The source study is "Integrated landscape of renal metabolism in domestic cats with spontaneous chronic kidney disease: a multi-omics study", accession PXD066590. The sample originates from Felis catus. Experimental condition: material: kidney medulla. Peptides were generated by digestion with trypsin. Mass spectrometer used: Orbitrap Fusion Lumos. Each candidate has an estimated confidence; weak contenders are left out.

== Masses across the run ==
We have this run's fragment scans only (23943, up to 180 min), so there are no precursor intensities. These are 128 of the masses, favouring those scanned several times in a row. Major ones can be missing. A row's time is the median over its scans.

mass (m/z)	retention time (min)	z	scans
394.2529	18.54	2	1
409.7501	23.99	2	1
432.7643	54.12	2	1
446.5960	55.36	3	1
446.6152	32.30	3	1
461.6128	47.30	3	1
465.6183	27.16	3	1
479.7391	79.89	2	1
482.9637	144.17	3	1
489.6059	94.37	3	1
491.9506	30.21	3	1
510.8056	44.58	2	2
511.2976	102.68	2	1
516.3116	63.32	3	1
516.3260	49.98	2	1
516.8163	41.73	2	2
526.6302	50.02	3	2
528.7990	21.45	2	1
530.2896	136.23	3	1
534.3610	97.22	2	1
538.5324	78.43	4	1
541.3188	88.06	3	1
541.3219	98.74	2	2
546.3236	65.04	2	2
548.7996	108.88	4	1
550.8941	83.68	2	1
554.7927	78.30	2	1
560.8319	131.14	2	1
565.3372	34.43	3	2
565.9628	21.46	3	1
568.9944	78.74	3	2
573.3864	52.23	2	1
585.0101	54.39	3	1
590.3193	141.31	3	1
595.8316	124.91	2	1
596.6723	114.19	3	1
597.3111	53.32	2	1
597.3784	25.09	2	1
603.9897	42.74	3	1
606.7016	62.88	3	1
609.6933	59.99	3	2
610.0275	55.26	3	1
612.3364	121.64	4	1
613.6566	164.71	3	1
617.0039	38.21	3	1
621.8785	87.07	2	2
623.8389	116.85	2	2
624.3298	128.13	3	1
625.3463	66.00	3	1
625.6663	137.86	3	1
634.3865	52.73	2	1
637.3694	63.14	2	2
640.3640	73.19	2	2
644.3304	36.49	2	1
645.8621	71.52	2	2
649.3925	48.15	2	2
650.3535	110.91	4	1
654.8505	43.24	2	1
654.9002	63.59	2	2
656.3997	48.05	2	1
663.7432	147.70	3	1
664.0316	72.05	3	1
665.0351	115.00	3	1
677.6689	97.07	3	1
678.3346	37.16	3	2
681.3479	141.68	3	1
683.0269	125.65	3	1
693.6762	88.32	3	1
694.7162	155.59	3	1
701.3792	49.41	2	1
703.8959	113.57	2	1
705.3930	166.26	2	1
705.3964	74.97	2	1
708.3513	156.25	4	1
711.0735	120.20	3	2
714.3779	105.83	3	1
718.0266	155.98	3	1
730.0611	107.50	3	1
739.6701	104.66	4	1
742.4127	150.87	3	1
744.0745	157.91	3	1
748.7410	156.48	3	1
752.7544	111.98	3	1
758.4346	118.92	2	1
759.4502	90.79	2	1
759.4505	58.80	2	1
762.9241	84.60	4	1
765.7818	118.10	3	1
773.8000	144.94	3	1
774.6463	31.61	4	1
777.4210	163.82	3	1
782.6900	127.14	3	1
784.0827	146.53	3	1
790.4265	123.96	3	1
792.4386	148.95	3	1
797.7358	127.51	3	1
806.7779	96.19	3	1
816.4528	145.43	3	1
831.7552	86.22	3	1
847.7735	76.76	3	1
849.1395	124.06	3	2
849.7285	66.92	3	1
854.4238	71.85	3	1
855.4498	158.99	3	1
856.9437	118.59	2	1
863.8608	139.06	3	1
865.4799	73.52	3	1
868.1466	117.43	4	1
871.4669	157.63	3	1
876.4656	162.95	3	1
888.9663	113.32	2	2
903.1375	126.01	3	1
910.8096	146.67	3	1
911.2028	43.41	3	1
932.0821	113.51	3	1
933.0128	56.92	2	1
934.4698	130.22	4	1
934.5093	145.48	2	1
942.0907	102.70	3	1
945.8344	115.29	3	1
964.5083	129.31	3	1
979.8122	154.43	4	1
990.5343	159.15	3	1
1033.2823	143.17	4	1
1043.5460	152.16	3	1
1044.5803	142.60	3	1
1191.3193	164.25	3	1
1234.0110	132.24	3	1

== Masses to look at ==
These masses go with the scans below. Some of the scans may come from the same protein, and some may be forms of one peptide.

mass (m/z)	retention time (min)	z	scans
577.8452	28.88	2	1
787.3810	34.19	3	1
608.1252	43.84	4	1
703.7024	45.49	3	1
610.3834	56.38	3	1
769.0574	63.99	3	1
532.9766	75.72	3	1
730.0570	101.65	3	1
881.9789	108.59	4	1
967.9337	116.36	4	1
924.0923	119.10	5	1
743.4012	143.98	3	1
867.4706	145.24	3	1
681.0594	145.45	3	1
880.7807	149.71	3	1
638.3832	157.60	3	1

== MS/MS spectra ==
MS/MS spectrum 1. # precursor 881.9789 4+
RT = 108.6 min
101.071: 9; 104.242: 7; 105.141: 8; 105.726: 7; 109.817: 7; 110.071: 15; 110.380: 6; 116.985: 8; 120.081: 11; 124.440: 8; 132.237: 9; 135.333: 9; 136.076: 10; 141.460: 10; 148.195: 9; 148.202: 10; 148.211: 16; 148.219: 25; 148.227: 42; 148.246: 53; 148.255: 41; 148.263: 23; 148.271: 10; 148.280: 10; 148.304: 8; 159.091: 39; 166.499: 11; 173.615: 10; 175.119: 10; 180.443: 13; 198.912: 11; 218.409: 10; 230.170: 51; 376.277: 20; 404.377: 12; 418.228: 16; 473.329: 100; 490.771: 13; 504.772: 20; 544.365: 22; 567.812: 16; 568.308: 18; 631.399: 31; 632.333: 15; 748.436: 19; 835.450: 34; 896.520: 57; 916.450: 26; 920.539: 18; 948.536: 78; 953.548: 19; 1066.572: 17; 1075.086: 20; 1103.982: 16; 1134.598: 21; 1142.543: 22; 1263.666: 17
Interpreted peaks: 473.329 y2; 948.536 b7; 896.520 y13²⁺; 230.170 tag ion; 159.091 immonium W; 835.450 b6; 631.399 y4; 544.365 y3; 376.277 y1; 1075.086 y16²⁺; 953.548 y14²⁺; 920.539 a7; 1066.572 y8; 1263.666 b9; 418.228 b6²⁺; 567.812 b8²⁺; 632.333 b9²⁺; 120.081 immonium F; 136.076 immonium Y; 101.071 immonium Q
Possible identities:
1) K(tmt)GFSEGLWEIENNPTVK(tmt)ASGYQSAPK(tmt) (0.80)
2) (tmt)-KGFSEGLWEIENNPTVK(tmt)ASGYQSAPK(tmt) (0.10)
The site of the modification is ambiguous.

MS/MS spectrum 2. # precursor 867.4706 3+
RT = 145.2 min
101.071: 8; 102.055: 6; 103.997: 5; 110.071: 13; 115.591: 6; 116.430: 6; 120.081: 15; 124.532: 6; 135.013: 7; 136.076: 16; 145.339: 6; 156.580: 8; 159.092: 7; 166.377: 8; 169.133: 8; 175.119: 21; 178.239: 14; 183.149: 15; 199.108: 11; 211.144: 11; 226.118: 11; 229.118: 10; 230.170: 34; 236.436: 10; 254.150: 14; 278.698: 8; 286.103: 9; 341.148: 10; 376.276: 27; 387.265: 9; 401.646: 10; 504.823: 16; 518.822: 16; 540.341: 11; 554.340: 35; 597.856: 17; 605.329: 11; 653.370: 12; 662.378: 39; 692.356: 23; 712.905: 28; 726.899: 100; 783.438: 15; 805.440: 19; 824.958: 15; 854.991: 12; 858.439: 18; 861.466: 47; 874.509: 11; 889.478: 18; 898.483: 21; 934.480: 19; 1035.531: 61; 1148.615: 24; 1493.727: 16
Interpreted peaks: 726.899 b11²⁺; 1035.531 y9; 861.466 precursor-H2O³⁺; 662.378 b10²⁺; 554.340 b8²⁺; 230.170 tag ion; 1148.615 y10; 692.356 y6; 898.483 b14²⁺; 175.119 y1; 934.480 y8; 805.440 y7; 889.478 b14-H2O²⁺; 597.856 b9²⁺; 1493.727 y13; 518.822 b7²⁺; 824.958 b13-H2O²⁺; 183.149 internal PI-CO; 783.438 b12²⁺; 653.370 b10-H2O²⁺; 605.329 y5; 199.108 internal PT; 211.144 internal PI; 102.055 immonium E
Possible identities:
1) (tmt)-ERPIPTLASEEITELSETLSR (0.99)

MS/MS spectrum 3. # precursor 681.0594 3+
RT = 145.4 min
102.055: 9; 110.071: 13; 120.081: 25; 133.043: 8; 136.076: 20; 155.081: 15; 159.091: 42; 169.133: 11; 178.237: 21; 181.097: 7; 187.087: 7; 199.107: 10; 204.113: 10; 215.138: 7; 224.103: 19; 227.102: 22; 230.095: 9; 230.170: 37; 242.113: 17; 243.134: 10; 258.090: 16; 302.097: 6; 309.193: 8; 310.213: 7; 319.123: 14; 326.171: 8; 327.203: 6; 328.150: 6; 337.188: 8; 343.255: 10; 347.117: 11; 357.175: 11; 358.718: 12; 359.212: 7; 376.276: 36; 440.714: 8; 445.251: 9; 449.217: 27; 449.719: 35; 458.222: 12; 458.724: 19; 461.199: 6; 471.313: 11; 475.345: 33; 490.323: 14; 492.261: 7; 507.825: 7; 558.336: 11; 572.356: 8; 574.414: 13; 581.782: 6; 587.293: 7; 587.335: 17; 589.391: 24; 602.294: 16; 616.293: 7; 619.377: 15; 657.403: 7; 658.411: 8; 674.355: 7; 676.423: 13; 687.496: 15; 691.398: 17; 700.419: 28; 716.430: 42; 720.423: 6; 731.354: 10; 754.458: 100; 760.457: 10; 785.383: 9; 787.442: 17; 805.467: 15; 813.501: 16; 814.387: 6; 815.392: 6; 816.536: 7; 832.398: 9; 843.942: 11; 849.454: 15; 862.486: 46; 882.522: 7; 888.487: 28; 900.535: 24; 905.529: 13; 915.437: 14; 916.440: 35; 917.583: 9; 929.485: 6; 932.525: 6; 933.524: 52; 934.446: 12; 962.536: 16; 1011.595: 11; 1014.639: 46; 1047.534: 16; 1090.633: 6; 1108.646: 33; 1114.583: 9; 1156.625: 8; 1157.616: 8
Interpreted peaks: 754.458 y8; 933.524 b7; 862.486 b6; 230.170 tag ion; 1108.646 y12; 120.081 immonium F; 589.391 b3; 224.103 internal PGS-H2O; 242.113 internal PGS; 805.467 b5; 490.323 b2; 905.529 a7; 676.423 b4; 558.336 y6; 1011.595 y11; 343.255 b1; 102.055 immonium E; 445.251 y5; 658.411 b4-H2O; 1156.625 b10-H2O; 657.403 y7; 310.213 internal LPV; 327.203 internal LAAA; 1090.633 y12-H2O
Possible identities:
1) (tmt)-LFVSEGAPGSLPVLAAAGR (0.99)

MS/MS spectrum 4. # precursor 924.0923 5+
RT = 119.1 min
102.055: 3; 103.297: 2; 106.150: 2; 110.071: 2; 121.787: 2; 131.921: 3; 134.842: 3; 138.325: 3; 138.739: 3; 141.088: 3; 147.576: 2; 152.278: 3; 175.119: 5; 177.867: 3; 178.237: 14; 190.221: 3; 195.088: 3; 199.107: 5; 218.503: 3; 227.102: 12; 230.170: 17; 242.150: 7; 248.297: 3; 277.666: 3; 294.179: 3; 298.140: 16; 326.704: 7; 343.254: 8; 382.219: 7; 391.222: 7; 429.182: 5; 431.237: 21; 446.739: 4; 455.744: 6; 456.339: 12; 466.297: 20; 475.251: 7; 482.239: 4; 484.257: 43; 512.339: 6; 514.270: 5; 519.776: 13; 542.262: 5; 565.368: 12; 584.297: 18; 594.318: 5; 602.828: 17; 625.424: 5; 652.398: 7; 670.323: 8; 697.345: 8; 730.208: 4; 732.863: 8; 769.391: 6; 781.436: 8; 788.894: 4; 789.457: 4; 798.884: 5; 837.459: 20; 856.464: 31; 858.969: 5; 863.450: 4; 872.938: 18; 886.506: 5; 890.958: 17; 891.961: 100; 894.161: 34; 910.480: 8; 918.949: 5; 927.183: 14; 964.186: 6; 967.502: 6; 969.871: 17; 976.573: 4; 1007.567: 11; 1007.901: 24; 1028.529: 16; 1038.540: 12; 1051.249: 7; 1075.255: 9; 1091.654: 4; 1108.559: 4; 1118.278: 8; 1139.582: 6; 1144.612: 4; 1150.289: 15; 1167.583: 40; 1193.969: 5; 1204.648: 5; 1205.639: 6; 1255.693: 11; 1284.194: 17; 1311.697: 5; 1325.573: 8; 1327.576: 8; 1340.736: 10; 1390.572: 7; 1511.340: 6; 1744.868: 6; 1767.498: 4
Interpreted peaks: 484.257 b7²⁺; 1167.583 b9; 894.161 y22³⁺; 856.464 y21³⁺; 1007.901 y25³⁺ isotope; 431.237 y4; 466.297 b2; 837.459 y20³⁺; 872.938 y15²⁺; 584.297 b9²⁺; 230.170 tag ion; 602.828 y9²⁺; 969.871 y24³⁺; 1284.194 y21²⁺; 298.140 internal AEP; 1028.529 y18²⁺; 1150.289 y29³⁺; 927.183 y23³⁺; 519.776 b8²⁺; 227.102 internal EP; 565.368 b3; 1038.540 b8; 1007.567 y25³⁺; 1255.693 y20²⁺; 1340.736 y22²⁺; 732.863 b12²⁺; 670.323 internal PEAMLQ; 697.345 b11²⁺; 910.480 b6; 781.436 b5; 242.150 internal LQ; 326.704 b4²⁺; 1051.249 y26³⁺; 475.251 b7-H2O²⁺; 652.398 b4; 382.219 b5-H2O²⁺; 391.222 b5²⁺; 455.744 b6²⁺; 1511.340 b25-H2O²⁺; 1744.868 y15; 512.339 internal GPK(tmt); 967.502 b7; 625.424 internal LGPK(tmt); 429.182 internal PEAM; 175.119 y1; 918.949 b15²⁺; 1204.648 y9; 542.262 internal PEAML; 199.107 internal PT; 594.318 y9-NH3²⁺; 788.894 y13²⁺; 446.739 b6-H2O²⁺; 102.055 immonium E; 110.071 immonium H
Possible identities:
1) (tmt)-VHVSEEGAEPEAMLQVLGPK(tmt)PTLPAGAEDTAK(tmt)EDAANR via the M+1 peak (0.90)

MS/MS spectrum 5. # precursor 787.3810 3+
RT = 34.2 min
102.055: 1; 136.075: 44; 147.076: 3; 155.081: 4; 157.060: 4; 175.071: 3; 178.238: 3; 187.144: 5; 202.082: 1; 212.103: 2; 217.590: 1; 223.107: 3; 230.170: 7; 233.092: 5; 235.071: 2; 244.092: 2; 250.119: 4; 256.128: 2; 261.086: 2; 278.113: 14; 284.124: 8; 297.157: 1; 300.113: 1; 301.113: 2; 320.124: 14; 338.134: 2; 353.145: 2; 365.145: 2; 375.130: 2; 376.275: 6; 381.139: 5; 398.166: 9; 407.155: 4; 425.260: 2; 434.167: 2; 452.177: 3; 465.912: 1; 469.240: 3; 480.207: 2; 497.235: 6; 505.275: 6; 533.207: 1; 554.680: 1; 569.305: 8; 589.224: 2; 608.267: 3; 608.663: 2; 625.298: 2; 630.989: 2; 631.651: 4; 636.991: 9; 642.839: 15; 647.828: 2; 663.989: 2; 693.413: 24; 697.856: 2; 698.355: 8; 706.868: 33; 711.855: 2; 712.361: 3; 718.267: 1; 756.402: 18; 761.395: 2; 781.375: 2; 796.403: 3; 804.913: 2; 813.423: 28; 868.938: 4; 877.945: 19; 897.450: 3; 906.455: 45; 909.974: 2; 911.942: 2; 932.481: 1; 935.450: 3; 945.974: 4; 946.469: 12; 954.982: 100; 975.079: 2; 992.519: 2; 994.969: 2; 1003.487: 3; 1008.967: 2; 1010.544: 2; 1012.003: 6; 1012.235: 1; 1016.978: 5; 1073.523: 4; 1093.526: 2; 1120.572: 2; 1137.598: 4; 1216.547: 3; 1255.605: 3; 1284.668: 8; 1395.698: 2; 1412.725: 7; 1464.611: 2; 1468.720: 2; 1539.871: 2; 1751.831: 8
Interpreted peaks: 954.982 y14²⁺; 906.455 y13²⁺; 136.075 immonium Y; 706.868 y9²⁺; 813.423 y11²⁺; 693.413 y4; 877.945 y12²⁺; 756.402 y10²⁺; 642.839 y8²⁺; 278.113 internal YN; 320.124 b3-H2O; 946.469 y14-NH3²⁺; 398.166 internal NPGE; 569.305 y7²⁺; 1284.668 y8; 284.124 internal PGE; 698.355 y9-NH3²⁺; 1412.725 y9; 230.170 tag ion; 376.275 y1; 505.275 y6²⁺; 497.235 internal PGENV; 1012.003 y15²⁺; 155.081 internal PG; 945.974 y14-H2O²⁺; 1137.598 y7; 250.119 internal YN-CO; 157.060 b2-H2O; 868.938 y12-H2O²⁺; 1003.487 y15-NH3²⁺; 452.177 b4; 897.450 y13-H2O²⁺; 175.071 b2; 147.076 a2; 589.224 b6-NH3; 804.913 y11-NH3²⁺; 1120.572 y7-NH3; 992.519 y6-NH3; 425.260 y5²⁺; 1395.698 y9-NH3; 301.113 internal GEN; 1093.526 y16²⁺; 338.134 b3; 365.145 internal SYN; 212.103 internal NP; 244.092 internal EN; 781.375 precursor-H2O³⁺; 434.167 b4-H2O; 718.267 b7-NH3; 102.055 immonium E
Possible identities:
1) SSYNPGENVQFQC(cam)RPGYK(tmt) (0.99)

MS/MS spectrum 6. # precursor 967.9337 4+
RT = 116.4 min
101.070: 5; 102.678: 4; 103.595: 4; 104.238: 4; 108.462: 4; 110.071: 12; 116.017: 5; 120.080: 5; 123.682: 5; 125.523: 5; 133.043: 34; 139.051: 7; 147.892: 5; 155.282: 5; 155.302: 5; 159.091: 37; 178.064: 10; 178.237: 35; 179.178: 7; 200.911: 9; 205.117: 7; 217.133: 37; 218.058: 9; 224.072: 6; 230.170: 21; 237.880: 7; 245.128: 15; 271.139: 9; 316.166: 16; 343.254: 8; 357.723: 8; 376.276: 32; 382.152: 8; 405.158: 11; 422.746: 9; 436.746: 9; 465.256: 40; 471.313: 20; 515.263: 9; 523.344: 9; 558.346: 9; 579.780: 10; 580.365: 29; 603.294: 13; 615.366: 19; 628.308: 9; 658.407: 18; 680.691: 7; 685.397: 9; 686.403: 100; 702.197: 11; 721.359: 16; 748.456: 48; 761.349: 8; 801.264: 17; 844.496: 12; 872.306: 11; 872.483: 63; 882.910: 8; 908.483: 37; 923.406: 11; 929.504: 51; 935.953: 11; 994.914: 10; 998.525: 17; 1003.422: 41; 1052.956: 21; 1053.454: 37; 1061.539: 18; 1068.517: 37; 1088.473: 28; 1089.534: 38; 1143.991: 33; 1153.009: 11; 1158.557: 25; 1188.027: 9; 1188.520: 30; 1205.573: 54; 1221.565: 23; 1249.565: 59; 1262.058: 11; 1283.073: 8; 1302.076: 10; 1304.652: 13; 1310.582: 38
Interpreted peaks: 686.403 b5; 872.483 b6; 1249.565 b9; 1205.573 y8; 929.504 b7; 748.456 y5; 1003.422 y14²⁺; 1089.534 b8; 159.091 immonium W; 1068.517 y7; 217.133 internal PF-CO; 1053.454 y15²⁺ isotope; 908.483 y6; 133.043 immonium C(cam); 1143.991 y17-NH3²⁺; 376.276 y1; 1188.520 y18²⁺ isotope; 580.365 y3; 1088.473 y16²⁺; 1221.565 a9; 1052.956 y15²⁺; 230.170 tag ion; 471.313 b2; 615.366 b4; 1061.539 a8; 658.407 a5; 721.359 y10²⁺; 316.166 internal PFA; 245.128 internal PF; 603.294 y8²⁺; 1304.652 y9; 110.071 immonium H; 923.406 y13²⁺; 405.158 internal C(cam)PF; 994.914 y14-NH3²⁺; 523.344 y2; 1188.027 y18²⁺; 515.263 internal PFAQA; 271.139 internal AQA; 558.346 b3; 218.058 internal GC(cam); 343.254 b1; 101.070 immonium Q; 120.080 immonium F
Possible identities:
1) (tmt)-LQSGAWGC(cam)C(cam)PFAQAVC(cam)C(cam)EDHVHC(cam)C(cam)PAGFK(tmt) via the M+1 peak (0.80)
2) (tmt)-LQSGAWGC(cam)C(cam)PFAQ(deam)AVC(cam)C(cam)EDHVHC(cam)C(cam)PAGFK(tmt) (0.10)
The 1 Da shift has two readings: isotope or deamidation.

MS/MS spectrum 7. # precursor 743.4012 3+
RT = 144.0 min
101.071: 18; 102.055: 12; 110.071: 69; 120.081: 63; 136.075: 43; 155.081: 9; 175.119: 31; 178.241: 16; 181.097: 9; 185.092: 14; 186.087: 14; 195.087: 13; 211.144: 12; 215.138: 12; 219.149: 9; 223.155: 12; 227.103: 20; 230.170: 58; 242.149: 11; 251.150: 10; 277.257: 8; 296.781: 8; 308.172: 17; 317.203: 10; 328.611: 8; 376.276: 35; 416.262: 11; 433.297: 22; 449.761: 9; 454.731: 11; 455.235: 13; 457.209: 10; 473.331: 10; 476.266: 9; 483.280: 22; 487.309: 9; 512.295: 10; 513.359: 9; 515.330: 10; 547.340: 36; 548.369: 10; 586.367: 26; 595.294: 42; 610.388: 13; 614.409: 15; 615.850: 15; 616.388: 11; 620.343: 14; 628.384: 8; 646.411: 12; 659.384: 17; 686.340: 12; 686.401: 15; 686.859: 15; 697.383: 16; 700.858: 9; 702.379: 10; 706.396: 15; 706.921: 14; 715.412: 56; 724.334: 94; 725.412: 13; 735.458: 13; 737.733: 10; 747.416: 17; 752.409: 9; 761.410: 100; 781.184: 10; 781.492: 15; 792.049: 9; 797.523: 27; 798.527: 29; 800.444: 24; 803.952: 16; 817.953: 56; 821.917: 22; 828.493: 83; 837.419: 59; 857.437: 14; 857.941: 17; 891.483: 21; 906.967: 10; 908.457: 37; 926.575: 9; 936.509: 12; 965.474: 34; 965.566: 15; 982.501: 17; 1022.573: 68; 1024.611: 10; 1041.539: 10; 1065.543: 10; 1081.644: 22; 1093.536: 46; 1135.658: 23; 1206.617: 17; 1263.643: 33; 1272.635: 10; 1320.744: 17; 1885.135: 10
Interpreted peaks: 724.334 b4; 828.493 y7; 110.071 immonium H; 1022.573 y9; 837.419 b5; 230.170 tag ion; 715.412 y6; 1093.536 b8; 136.075 immonium Y; 595.294 b3; 908.457 b6; 965.474 b7; 1263.643 b10; 175.119 y1; 586.367 y5; 1135.658 y10; 483.280 y8²⁺; 821.917 b13²⁺; 101.071 immonium Q; 1320.744 y12; 857.941 b14²⁺ isotope; 1206.617 b9; 308.172 internal LGH; 857.437 b14²⁺; 186.087 internal GQ; 195.087 internal GH; 102.055 immonium E; 223.155 internal HL-CO; 416.262 y3; 242.149 internal QL; 515.330 y4; 251.150 internal HL; 906.967 b15²⁺; 317.203 b1; 1065.543 a8; 700.858 b11²⁺
Possible identities:
1) (tmt)-SYDEIAGQLGHLEAVLQR (0.99)

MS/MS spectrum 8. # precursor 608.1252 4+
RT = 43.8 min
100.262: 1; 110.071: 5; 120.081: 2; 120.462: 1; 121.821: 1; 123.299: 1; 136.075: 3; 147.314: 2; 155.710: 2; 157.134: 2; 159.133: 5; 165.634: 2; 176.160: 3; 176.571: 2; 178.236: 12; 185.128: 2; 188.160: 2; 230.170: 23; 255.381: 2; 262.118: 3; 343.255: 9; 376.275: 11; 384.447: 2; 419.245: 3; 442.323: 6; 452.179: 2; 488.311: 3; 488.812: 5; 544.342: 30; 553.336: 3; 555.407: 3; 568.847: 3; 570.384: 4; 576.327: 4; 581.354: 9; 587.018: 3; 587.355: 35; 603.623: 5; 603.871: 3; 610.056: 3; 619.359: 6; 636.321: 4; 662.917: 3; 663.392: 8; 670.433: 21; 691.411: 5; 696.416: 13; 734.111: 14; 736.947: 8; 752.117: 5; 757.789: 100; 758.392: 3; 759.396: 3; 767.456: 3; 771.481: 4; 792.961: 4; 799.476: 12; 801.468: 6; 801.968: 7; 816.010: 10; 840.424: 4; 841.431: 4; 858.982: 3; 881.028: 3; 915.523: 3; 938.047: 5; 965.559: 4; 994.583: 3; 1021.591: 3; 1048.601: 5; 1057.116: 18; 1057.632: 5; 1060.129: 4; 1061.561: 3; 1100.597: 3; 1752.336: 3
Interpreted peaks: 587.355 y9³⁺; 544.342 y8³⁺; 230.170 tag ion; 670.433 b4; 696.416 y12³⁺; 799.476 b5; 376.275 y1; 816.010 y8²⁺; 343.255 b1; 663.392 y11³⁺; 442.323 b2; 619.359 y3; 938.047 y10²⁺; 603.623 precursor-H2O⁴⁺; 488.812 y4²⁺; 771.481 a5; 603.871 precursor-NH3⁴⁺; 488.311 y6³⁺; 555.407 b3; 662.917 b8²⁺; 994.583 y11²⁺; 553.336 y5²⁺
Possible identities:
1) (tmt)-LVIDEPAK(tmt)EK(tmt)NEK(tmt) (0.99)

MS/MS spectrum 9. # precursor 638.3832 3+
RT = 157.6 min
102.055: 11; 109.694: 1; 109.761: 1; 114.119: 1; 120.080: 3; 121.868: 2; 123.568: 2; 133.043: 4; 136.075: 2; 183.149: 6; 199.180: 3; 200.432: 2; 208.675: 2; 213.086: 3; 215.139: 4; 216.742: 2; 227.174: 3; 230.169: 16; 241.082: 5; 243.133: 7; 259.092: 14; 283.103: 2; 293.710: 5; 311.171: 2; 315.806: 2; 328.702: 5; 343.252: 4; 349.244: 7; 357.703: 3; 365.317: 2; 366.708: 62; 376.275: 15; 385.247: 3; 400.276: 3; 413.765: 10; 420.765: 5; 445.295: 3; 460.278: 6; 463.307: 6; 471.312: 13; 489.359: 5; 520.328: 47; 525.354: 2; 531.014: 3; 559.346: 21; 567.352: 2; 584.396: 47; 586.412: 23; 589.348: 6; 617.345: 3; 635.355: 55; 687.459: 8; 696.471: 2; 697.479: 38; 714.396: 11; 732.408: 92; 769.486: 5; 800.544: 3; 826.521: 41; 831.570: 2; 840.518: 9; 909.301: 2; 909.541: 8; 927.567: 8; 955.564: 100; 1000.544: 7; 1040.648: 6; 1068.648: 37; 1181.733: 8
Interpreted peaks: -
Possible identities: unassigned

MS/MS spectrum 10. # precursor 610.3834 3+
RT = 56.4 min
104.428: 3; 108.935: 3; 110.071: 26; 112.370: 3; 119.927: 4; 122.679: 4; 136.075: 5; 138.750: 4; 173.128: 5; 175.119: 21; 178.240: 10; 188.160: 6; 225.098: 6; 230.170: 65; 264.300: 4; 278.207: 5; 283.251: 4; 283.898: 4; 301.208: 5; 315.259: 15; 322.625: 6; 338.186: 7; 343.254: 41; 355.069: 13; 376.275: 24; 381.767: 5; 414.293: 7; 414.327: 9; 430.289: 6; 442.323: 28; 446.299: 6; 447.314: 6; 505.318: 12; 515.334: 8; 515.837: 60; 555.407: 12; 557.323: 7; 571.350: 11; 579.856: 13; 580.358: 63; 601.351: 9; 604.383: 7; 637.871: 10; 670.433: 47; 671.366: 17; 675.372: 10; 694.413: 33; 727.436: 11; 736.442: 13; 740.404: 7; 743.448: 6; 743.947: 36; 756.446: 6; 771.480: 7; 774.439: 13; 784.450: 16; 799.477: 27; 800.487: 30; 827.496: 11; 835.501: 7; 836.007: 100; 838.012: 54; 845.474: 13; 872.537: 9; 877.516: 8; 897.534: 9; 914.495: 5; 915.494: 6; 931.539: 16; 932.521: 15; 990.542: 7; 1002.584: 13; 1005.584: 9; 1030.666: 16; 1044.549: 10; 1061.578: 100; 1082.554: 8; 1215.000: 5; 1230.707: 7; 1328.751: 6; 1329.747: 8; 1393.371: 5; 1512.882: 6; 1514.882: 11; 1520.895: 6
Compared with scan 8, this peptide measures about 600.34 Da lighter. Shared peaks include that scan's b1, b2, b3, b4, b5 and y1. Moved by the same mass, divided by the ion's charge: scan 8's y8²⁺ to 515.837 (y5²⁺ here), y10²⁺ to 637.871 (y7²⁺ here), y11²⁺ to 694.413 (y8²⁺ here).
Interpreted peaks: 230.170 tag ion; 580.358 y6²⁺; 515.837 y5²⁺; 670.433 b4; 343.254 b1; 743.947 y9²⁺; 694.413 y8²⁺; 442.323 b2; 799.477 b5; 376.275 y1; 1030.666 y5; 315.259 a1; 505.318 y2; 555.407 b3; 727.436 b9²⁺; 571.350 y6-H2O²⁺; 637.871 y7²⁺; 414.327 a2; 771.480 a5; 604.383 precursor-H2O³⁺
Possible identities:
1) (tmt)-LVIDEPAK(tmt)EK(tmt) (0.99)

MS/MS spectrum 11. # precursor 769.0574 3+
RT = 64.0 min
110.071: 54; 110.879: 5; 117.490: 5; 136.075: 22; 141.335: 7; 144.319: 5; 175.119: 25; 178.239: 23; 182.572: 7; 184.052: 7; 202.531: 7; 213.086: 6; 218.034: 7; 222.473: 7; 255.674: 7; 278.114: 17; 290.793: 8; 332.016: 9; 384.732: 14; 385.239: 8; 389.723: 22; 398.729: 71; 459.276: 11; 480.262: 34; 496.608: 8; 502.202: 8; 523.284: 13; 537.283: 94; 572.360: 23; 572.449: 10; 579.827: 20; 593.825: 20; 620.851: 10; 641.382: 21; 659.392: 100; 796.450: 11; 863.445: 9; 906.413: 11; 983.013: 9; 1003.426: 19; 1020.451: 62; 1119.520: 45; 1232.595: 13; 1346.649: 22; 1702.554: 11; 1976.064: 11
Interpreted peaks: 659.392 b5; 537.283 b8²⁺; 398.729 b6²⁺; 1020.451 y9; 110.071 immonium H; 1119.520 y10; 480.262 b7²⁺; 175.119 y1; 572.360 b4; 1346.649 y12; 389.723 b6-H2O²⁺; 136.075 immonium Y; 641.382 b5-H2O; 593.825 b9²⁺; 1003.426 y9-NH3; 278.114 internal YN; 1232.595 y11; 459.276 b3; 906.413 y8; 796.450 b6; 502.202 internal SHYN
Possible identities:
1) (tmt)-GATLSHYNIVNNSNMIGDR (0.99)

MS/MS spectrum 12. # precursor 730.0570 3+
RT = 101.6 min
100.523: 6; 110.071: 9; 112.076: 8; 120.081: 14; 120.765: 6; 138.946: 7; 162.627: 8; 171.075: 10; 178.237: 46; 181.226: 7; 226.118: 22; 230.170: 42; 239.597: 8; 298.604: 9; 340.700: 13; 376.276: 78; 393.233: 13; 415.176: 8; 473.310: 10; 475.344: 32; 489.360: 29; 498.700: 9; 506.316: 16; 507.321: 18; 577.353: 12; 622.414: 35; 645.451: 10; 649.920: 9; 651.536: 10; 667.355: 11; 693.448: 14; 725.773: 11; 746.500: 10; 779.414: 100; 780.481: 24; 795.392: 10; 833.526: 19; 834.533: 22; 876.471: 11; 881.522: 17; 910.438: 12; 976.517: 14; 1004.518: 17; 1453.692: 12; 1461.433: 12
Interpreted peaks: 779.414 b5; 376.276 y1; 230.170 tag ion; 622.414 y3; 475.344 y2; 780.481 y5; 226.118 internal PQ; 1004.518 b7; 881.522 y6; 693.448 y4; 120.081 immonium F; 577.353 b3; 876.471 b6
Possible identities:
1) (tmt)-ALYSDPQSSETSAFVK(tmt) (0.99)

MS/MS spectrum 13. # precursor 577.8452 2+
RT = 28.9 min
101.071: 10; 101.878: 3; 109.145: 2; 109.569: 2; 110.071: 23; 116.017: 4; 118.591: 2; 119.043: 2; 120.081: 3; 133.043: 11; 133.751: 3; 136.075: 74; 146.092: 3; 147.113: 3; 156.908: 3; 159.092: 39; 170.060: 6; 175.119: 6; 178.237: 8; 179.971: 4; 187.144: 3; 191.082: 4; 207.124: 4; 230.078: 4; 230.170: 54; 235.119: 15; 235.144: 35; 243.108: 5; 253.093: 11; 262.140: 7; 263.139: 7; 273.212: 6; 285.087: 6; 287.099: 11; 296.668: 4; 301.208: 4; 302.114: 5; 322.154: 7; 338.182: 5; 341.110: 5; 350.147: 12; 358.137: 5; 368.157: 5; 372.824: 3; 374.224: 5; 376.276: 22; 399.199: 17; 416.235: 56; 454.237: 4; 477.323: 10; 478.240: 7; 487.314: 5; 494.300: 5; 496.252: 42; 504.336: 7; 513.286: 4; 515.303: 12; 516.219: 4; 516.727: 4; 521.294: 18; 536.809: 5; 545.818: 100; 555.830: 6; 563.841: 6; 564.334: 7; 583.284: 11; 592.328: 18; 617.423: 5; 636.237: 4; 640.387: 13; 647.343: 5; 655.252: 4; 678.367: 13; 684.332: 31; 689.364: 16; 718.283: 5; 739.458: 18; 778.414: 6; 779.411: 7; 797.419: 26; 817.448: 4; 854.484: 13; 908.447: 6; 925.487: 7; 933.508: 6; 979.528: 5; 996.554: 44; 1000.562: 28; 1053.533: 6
Interpreted peaks: -
Possible identities: no peptide assigned

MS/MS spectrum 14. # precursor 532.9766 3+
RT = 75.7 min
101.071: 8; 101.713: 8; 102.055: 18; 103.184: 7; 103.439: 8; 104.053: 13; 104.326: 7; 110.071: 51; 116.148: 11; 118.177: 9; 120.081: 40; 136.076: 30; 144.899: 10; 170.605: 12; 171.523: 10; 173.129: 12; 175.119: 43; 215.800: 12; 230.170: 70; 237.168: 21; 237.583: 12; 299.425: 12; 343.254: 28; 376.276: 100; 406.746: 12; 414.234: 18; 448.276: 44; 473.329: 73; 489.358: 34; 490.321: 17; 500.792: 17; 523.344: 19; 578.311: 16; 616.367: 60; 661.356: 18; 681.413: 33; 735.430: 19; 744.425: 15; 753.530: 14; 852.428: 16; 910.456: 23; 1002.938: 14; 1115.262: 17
Interpreted peaks: 376.276 y1; 230.170 tag ion; 616.367 b4; 448.276 b2; 120.081 immonium F; 681.413 y4; 523.344 y2; 735.430 y5-NH3; 744.425 b5; 101.071 immonium Q
Possible identities:
1) (tmt)-AFPAQTAGTFK(tmt) (0.99)

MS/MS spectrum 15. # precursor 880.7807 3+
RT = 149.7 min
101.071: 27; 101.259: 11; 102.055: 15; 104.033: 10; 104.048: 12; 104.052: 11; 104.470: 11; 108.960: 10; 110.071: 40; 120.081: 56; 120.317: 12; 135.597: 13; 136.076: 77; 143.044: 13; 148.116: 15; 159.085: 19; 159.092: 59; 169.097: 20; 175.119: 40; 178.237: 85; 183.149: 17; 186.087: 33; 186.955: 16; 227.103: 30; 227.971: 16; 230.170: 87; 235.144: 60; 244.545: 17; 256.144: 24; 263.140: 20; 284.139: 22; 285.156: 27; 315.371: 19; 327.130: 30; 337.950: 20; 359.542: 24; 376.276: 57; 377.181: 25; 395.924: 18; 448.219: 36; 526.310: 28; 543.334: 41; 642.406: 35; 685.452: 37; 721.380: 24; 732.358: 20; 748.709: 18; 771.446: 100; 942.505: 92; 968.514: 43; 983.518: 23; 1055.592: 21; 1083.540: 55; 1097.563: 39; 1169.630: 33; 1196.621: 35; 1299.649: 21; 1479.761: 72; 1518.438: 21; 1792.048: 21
Interpreted peaks: 771.446 b5; 942.505 y8; 230.170 tag ion; 136.076 immonium Y; 120.081 immonium F; 543.334 b3; 175.119 y1; 1097.563 b8; 448.219 internal NIGY; 642.406 b4; 1169.630 y10; 327.130 internal PDN; 285.156 internal NIG; 983.518 b7; 1055.592 y9; 102.055 immonium E
Possible identities:
1) (tmt)-ALEVEPDNPEFNIGYAITVYR via the M+1 peak (0.40)
2) (tmt)-ALEVEPDNPEFN(deam)IGYAITVYR (0.40)
3) (tmt)-ALEVEPDN(deam)PEFNIGYAITVYR (0.10)
The 1 Da shift has two readings: isotope or deamidation.

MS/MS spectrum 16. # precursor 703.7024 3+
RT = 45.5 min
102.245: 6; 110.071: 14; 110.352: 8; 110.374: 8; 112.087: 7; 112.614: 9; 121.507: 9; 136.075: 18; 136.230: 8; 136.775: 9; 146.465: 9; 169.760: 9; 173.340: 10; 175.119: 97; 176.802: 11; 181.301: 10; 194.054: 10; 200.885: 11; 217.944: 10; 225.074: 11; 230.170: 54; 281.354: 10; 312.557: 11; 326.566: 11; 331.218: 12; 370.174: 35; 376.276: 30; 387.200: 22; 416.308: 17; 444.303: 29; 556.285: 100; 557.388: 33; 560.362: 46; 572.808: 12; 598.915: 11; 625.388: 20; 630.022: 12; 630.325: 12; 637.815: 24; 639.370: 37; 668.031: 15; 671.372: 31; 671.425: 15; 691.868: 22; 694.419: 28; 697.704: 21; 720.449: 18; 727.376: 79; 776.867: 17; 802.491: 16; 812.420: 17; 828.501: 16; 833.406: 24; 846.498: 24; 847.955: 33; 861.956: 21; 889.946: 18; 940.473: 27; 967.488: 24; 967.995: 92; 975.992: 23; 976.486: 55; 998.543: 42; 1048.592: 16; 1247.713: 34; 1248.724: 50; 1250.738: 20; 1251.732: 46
Interpreted peaks: 175.119 y1; 967.995 b15²⁺; 727.376 y7; 230.170 tag ion; 370.174 y3-NH3; 557.388 b3; 444.303 b2; 637.815 y11²⁺; 833.406 y14²⁺; 387.200 y3; 691.868 b9²⁺; 697.704 precursor-H2O³⁺; 861.956 b13²⁺; 889.946 y15²⁺; 136.075 immonium Y; 720.449 b4; 776.867 y13²⁺; 416.308 a2; 812.420 b12²⁺; 331.218 b1; 630.325 y6; 112.087 immonium R-NH3
Possible identities:
1) (tmt)-TIIYDNYNRPSGVPDR (0.98)

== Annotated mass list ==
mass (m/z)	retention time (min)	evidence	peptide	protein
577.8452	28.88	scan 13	not assigned	-
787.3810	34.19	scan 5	SSYNPGENVQFQC(cam)RPGYK(tmt)	Membrane cofactor protein (A0ABI7W837)
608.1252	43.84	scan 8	(tmt)-LVIDEPAK(tmt)EK(tmt)NEK(tmt)	HDGF
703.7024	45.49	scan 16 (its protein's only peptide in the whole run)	(tmt)-TIIYDNYNRPSGVPDR	Ig lambda variable (A0A291NH95) (rests on one peptide)
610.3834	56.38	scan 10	(tmt)-LVIDEPAK(tmt)EK(tmt)	HDGF
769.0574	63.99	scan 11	(tmt)-GATLSHYNIVNNSNMIGDR	ACSF2
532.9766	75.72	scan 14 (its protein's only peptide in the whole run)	(tmt)-AFPAQTAGTFK(tmt)	BAIAP2 (rests on one peptide)
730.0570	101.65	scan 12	(tmt)-ALYSDPQSSETSAFVK(tmt)	SCPEP1
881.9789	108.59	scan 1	K(tmt)GFSEGLWEIENNPTVK(tmt)ASGYQSAPK(tmt) (site uncertain)	HDGF
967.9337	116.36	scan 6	(tmt)-LQSGAWGC(cam)C(cam)PFAQAVC(cam)C(cam)EDHVHC(cam)C(cam)PAGFK(tmt) via the M+1 peak (uncertain)	GRN
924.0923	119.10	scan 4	(tmt)-VHVSEEGAEPEAMLQVLGPK(tmt)PTLPAGAEDTAK(tmt)EDAANR via the M+1 peak	-
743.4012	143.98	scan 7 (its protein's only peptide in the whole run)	(tmt)-SYDEIAGQLGHLEAVLQR	PML (rests on one peptide)
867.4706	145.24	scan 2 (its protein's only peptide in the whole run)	(tmt)-ERPIPTLASEEITELSETLSR	PPP1R18 (rests on one peptide)
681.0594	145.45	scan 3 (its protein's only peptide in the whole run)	(tmt)-LFVSEGAPGSLPVLAAAGR	MARS1 (rests on one peptide)
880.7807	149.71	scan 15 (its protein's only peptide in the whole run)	(tmt)-ALEVEPDNPEFNIGYAITVYR via the M+1 peak (uncertain)	IFIT5 (rests on one peptide)
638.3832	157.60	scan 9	not assigned	-

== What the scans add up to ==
- Scans 1, 8 and 10: 3 peptides of PWWP domain-containing protein (HDGF, A0ABI7X3L9). These scans cover residues 80-105 and 139-151 of its 239 residues.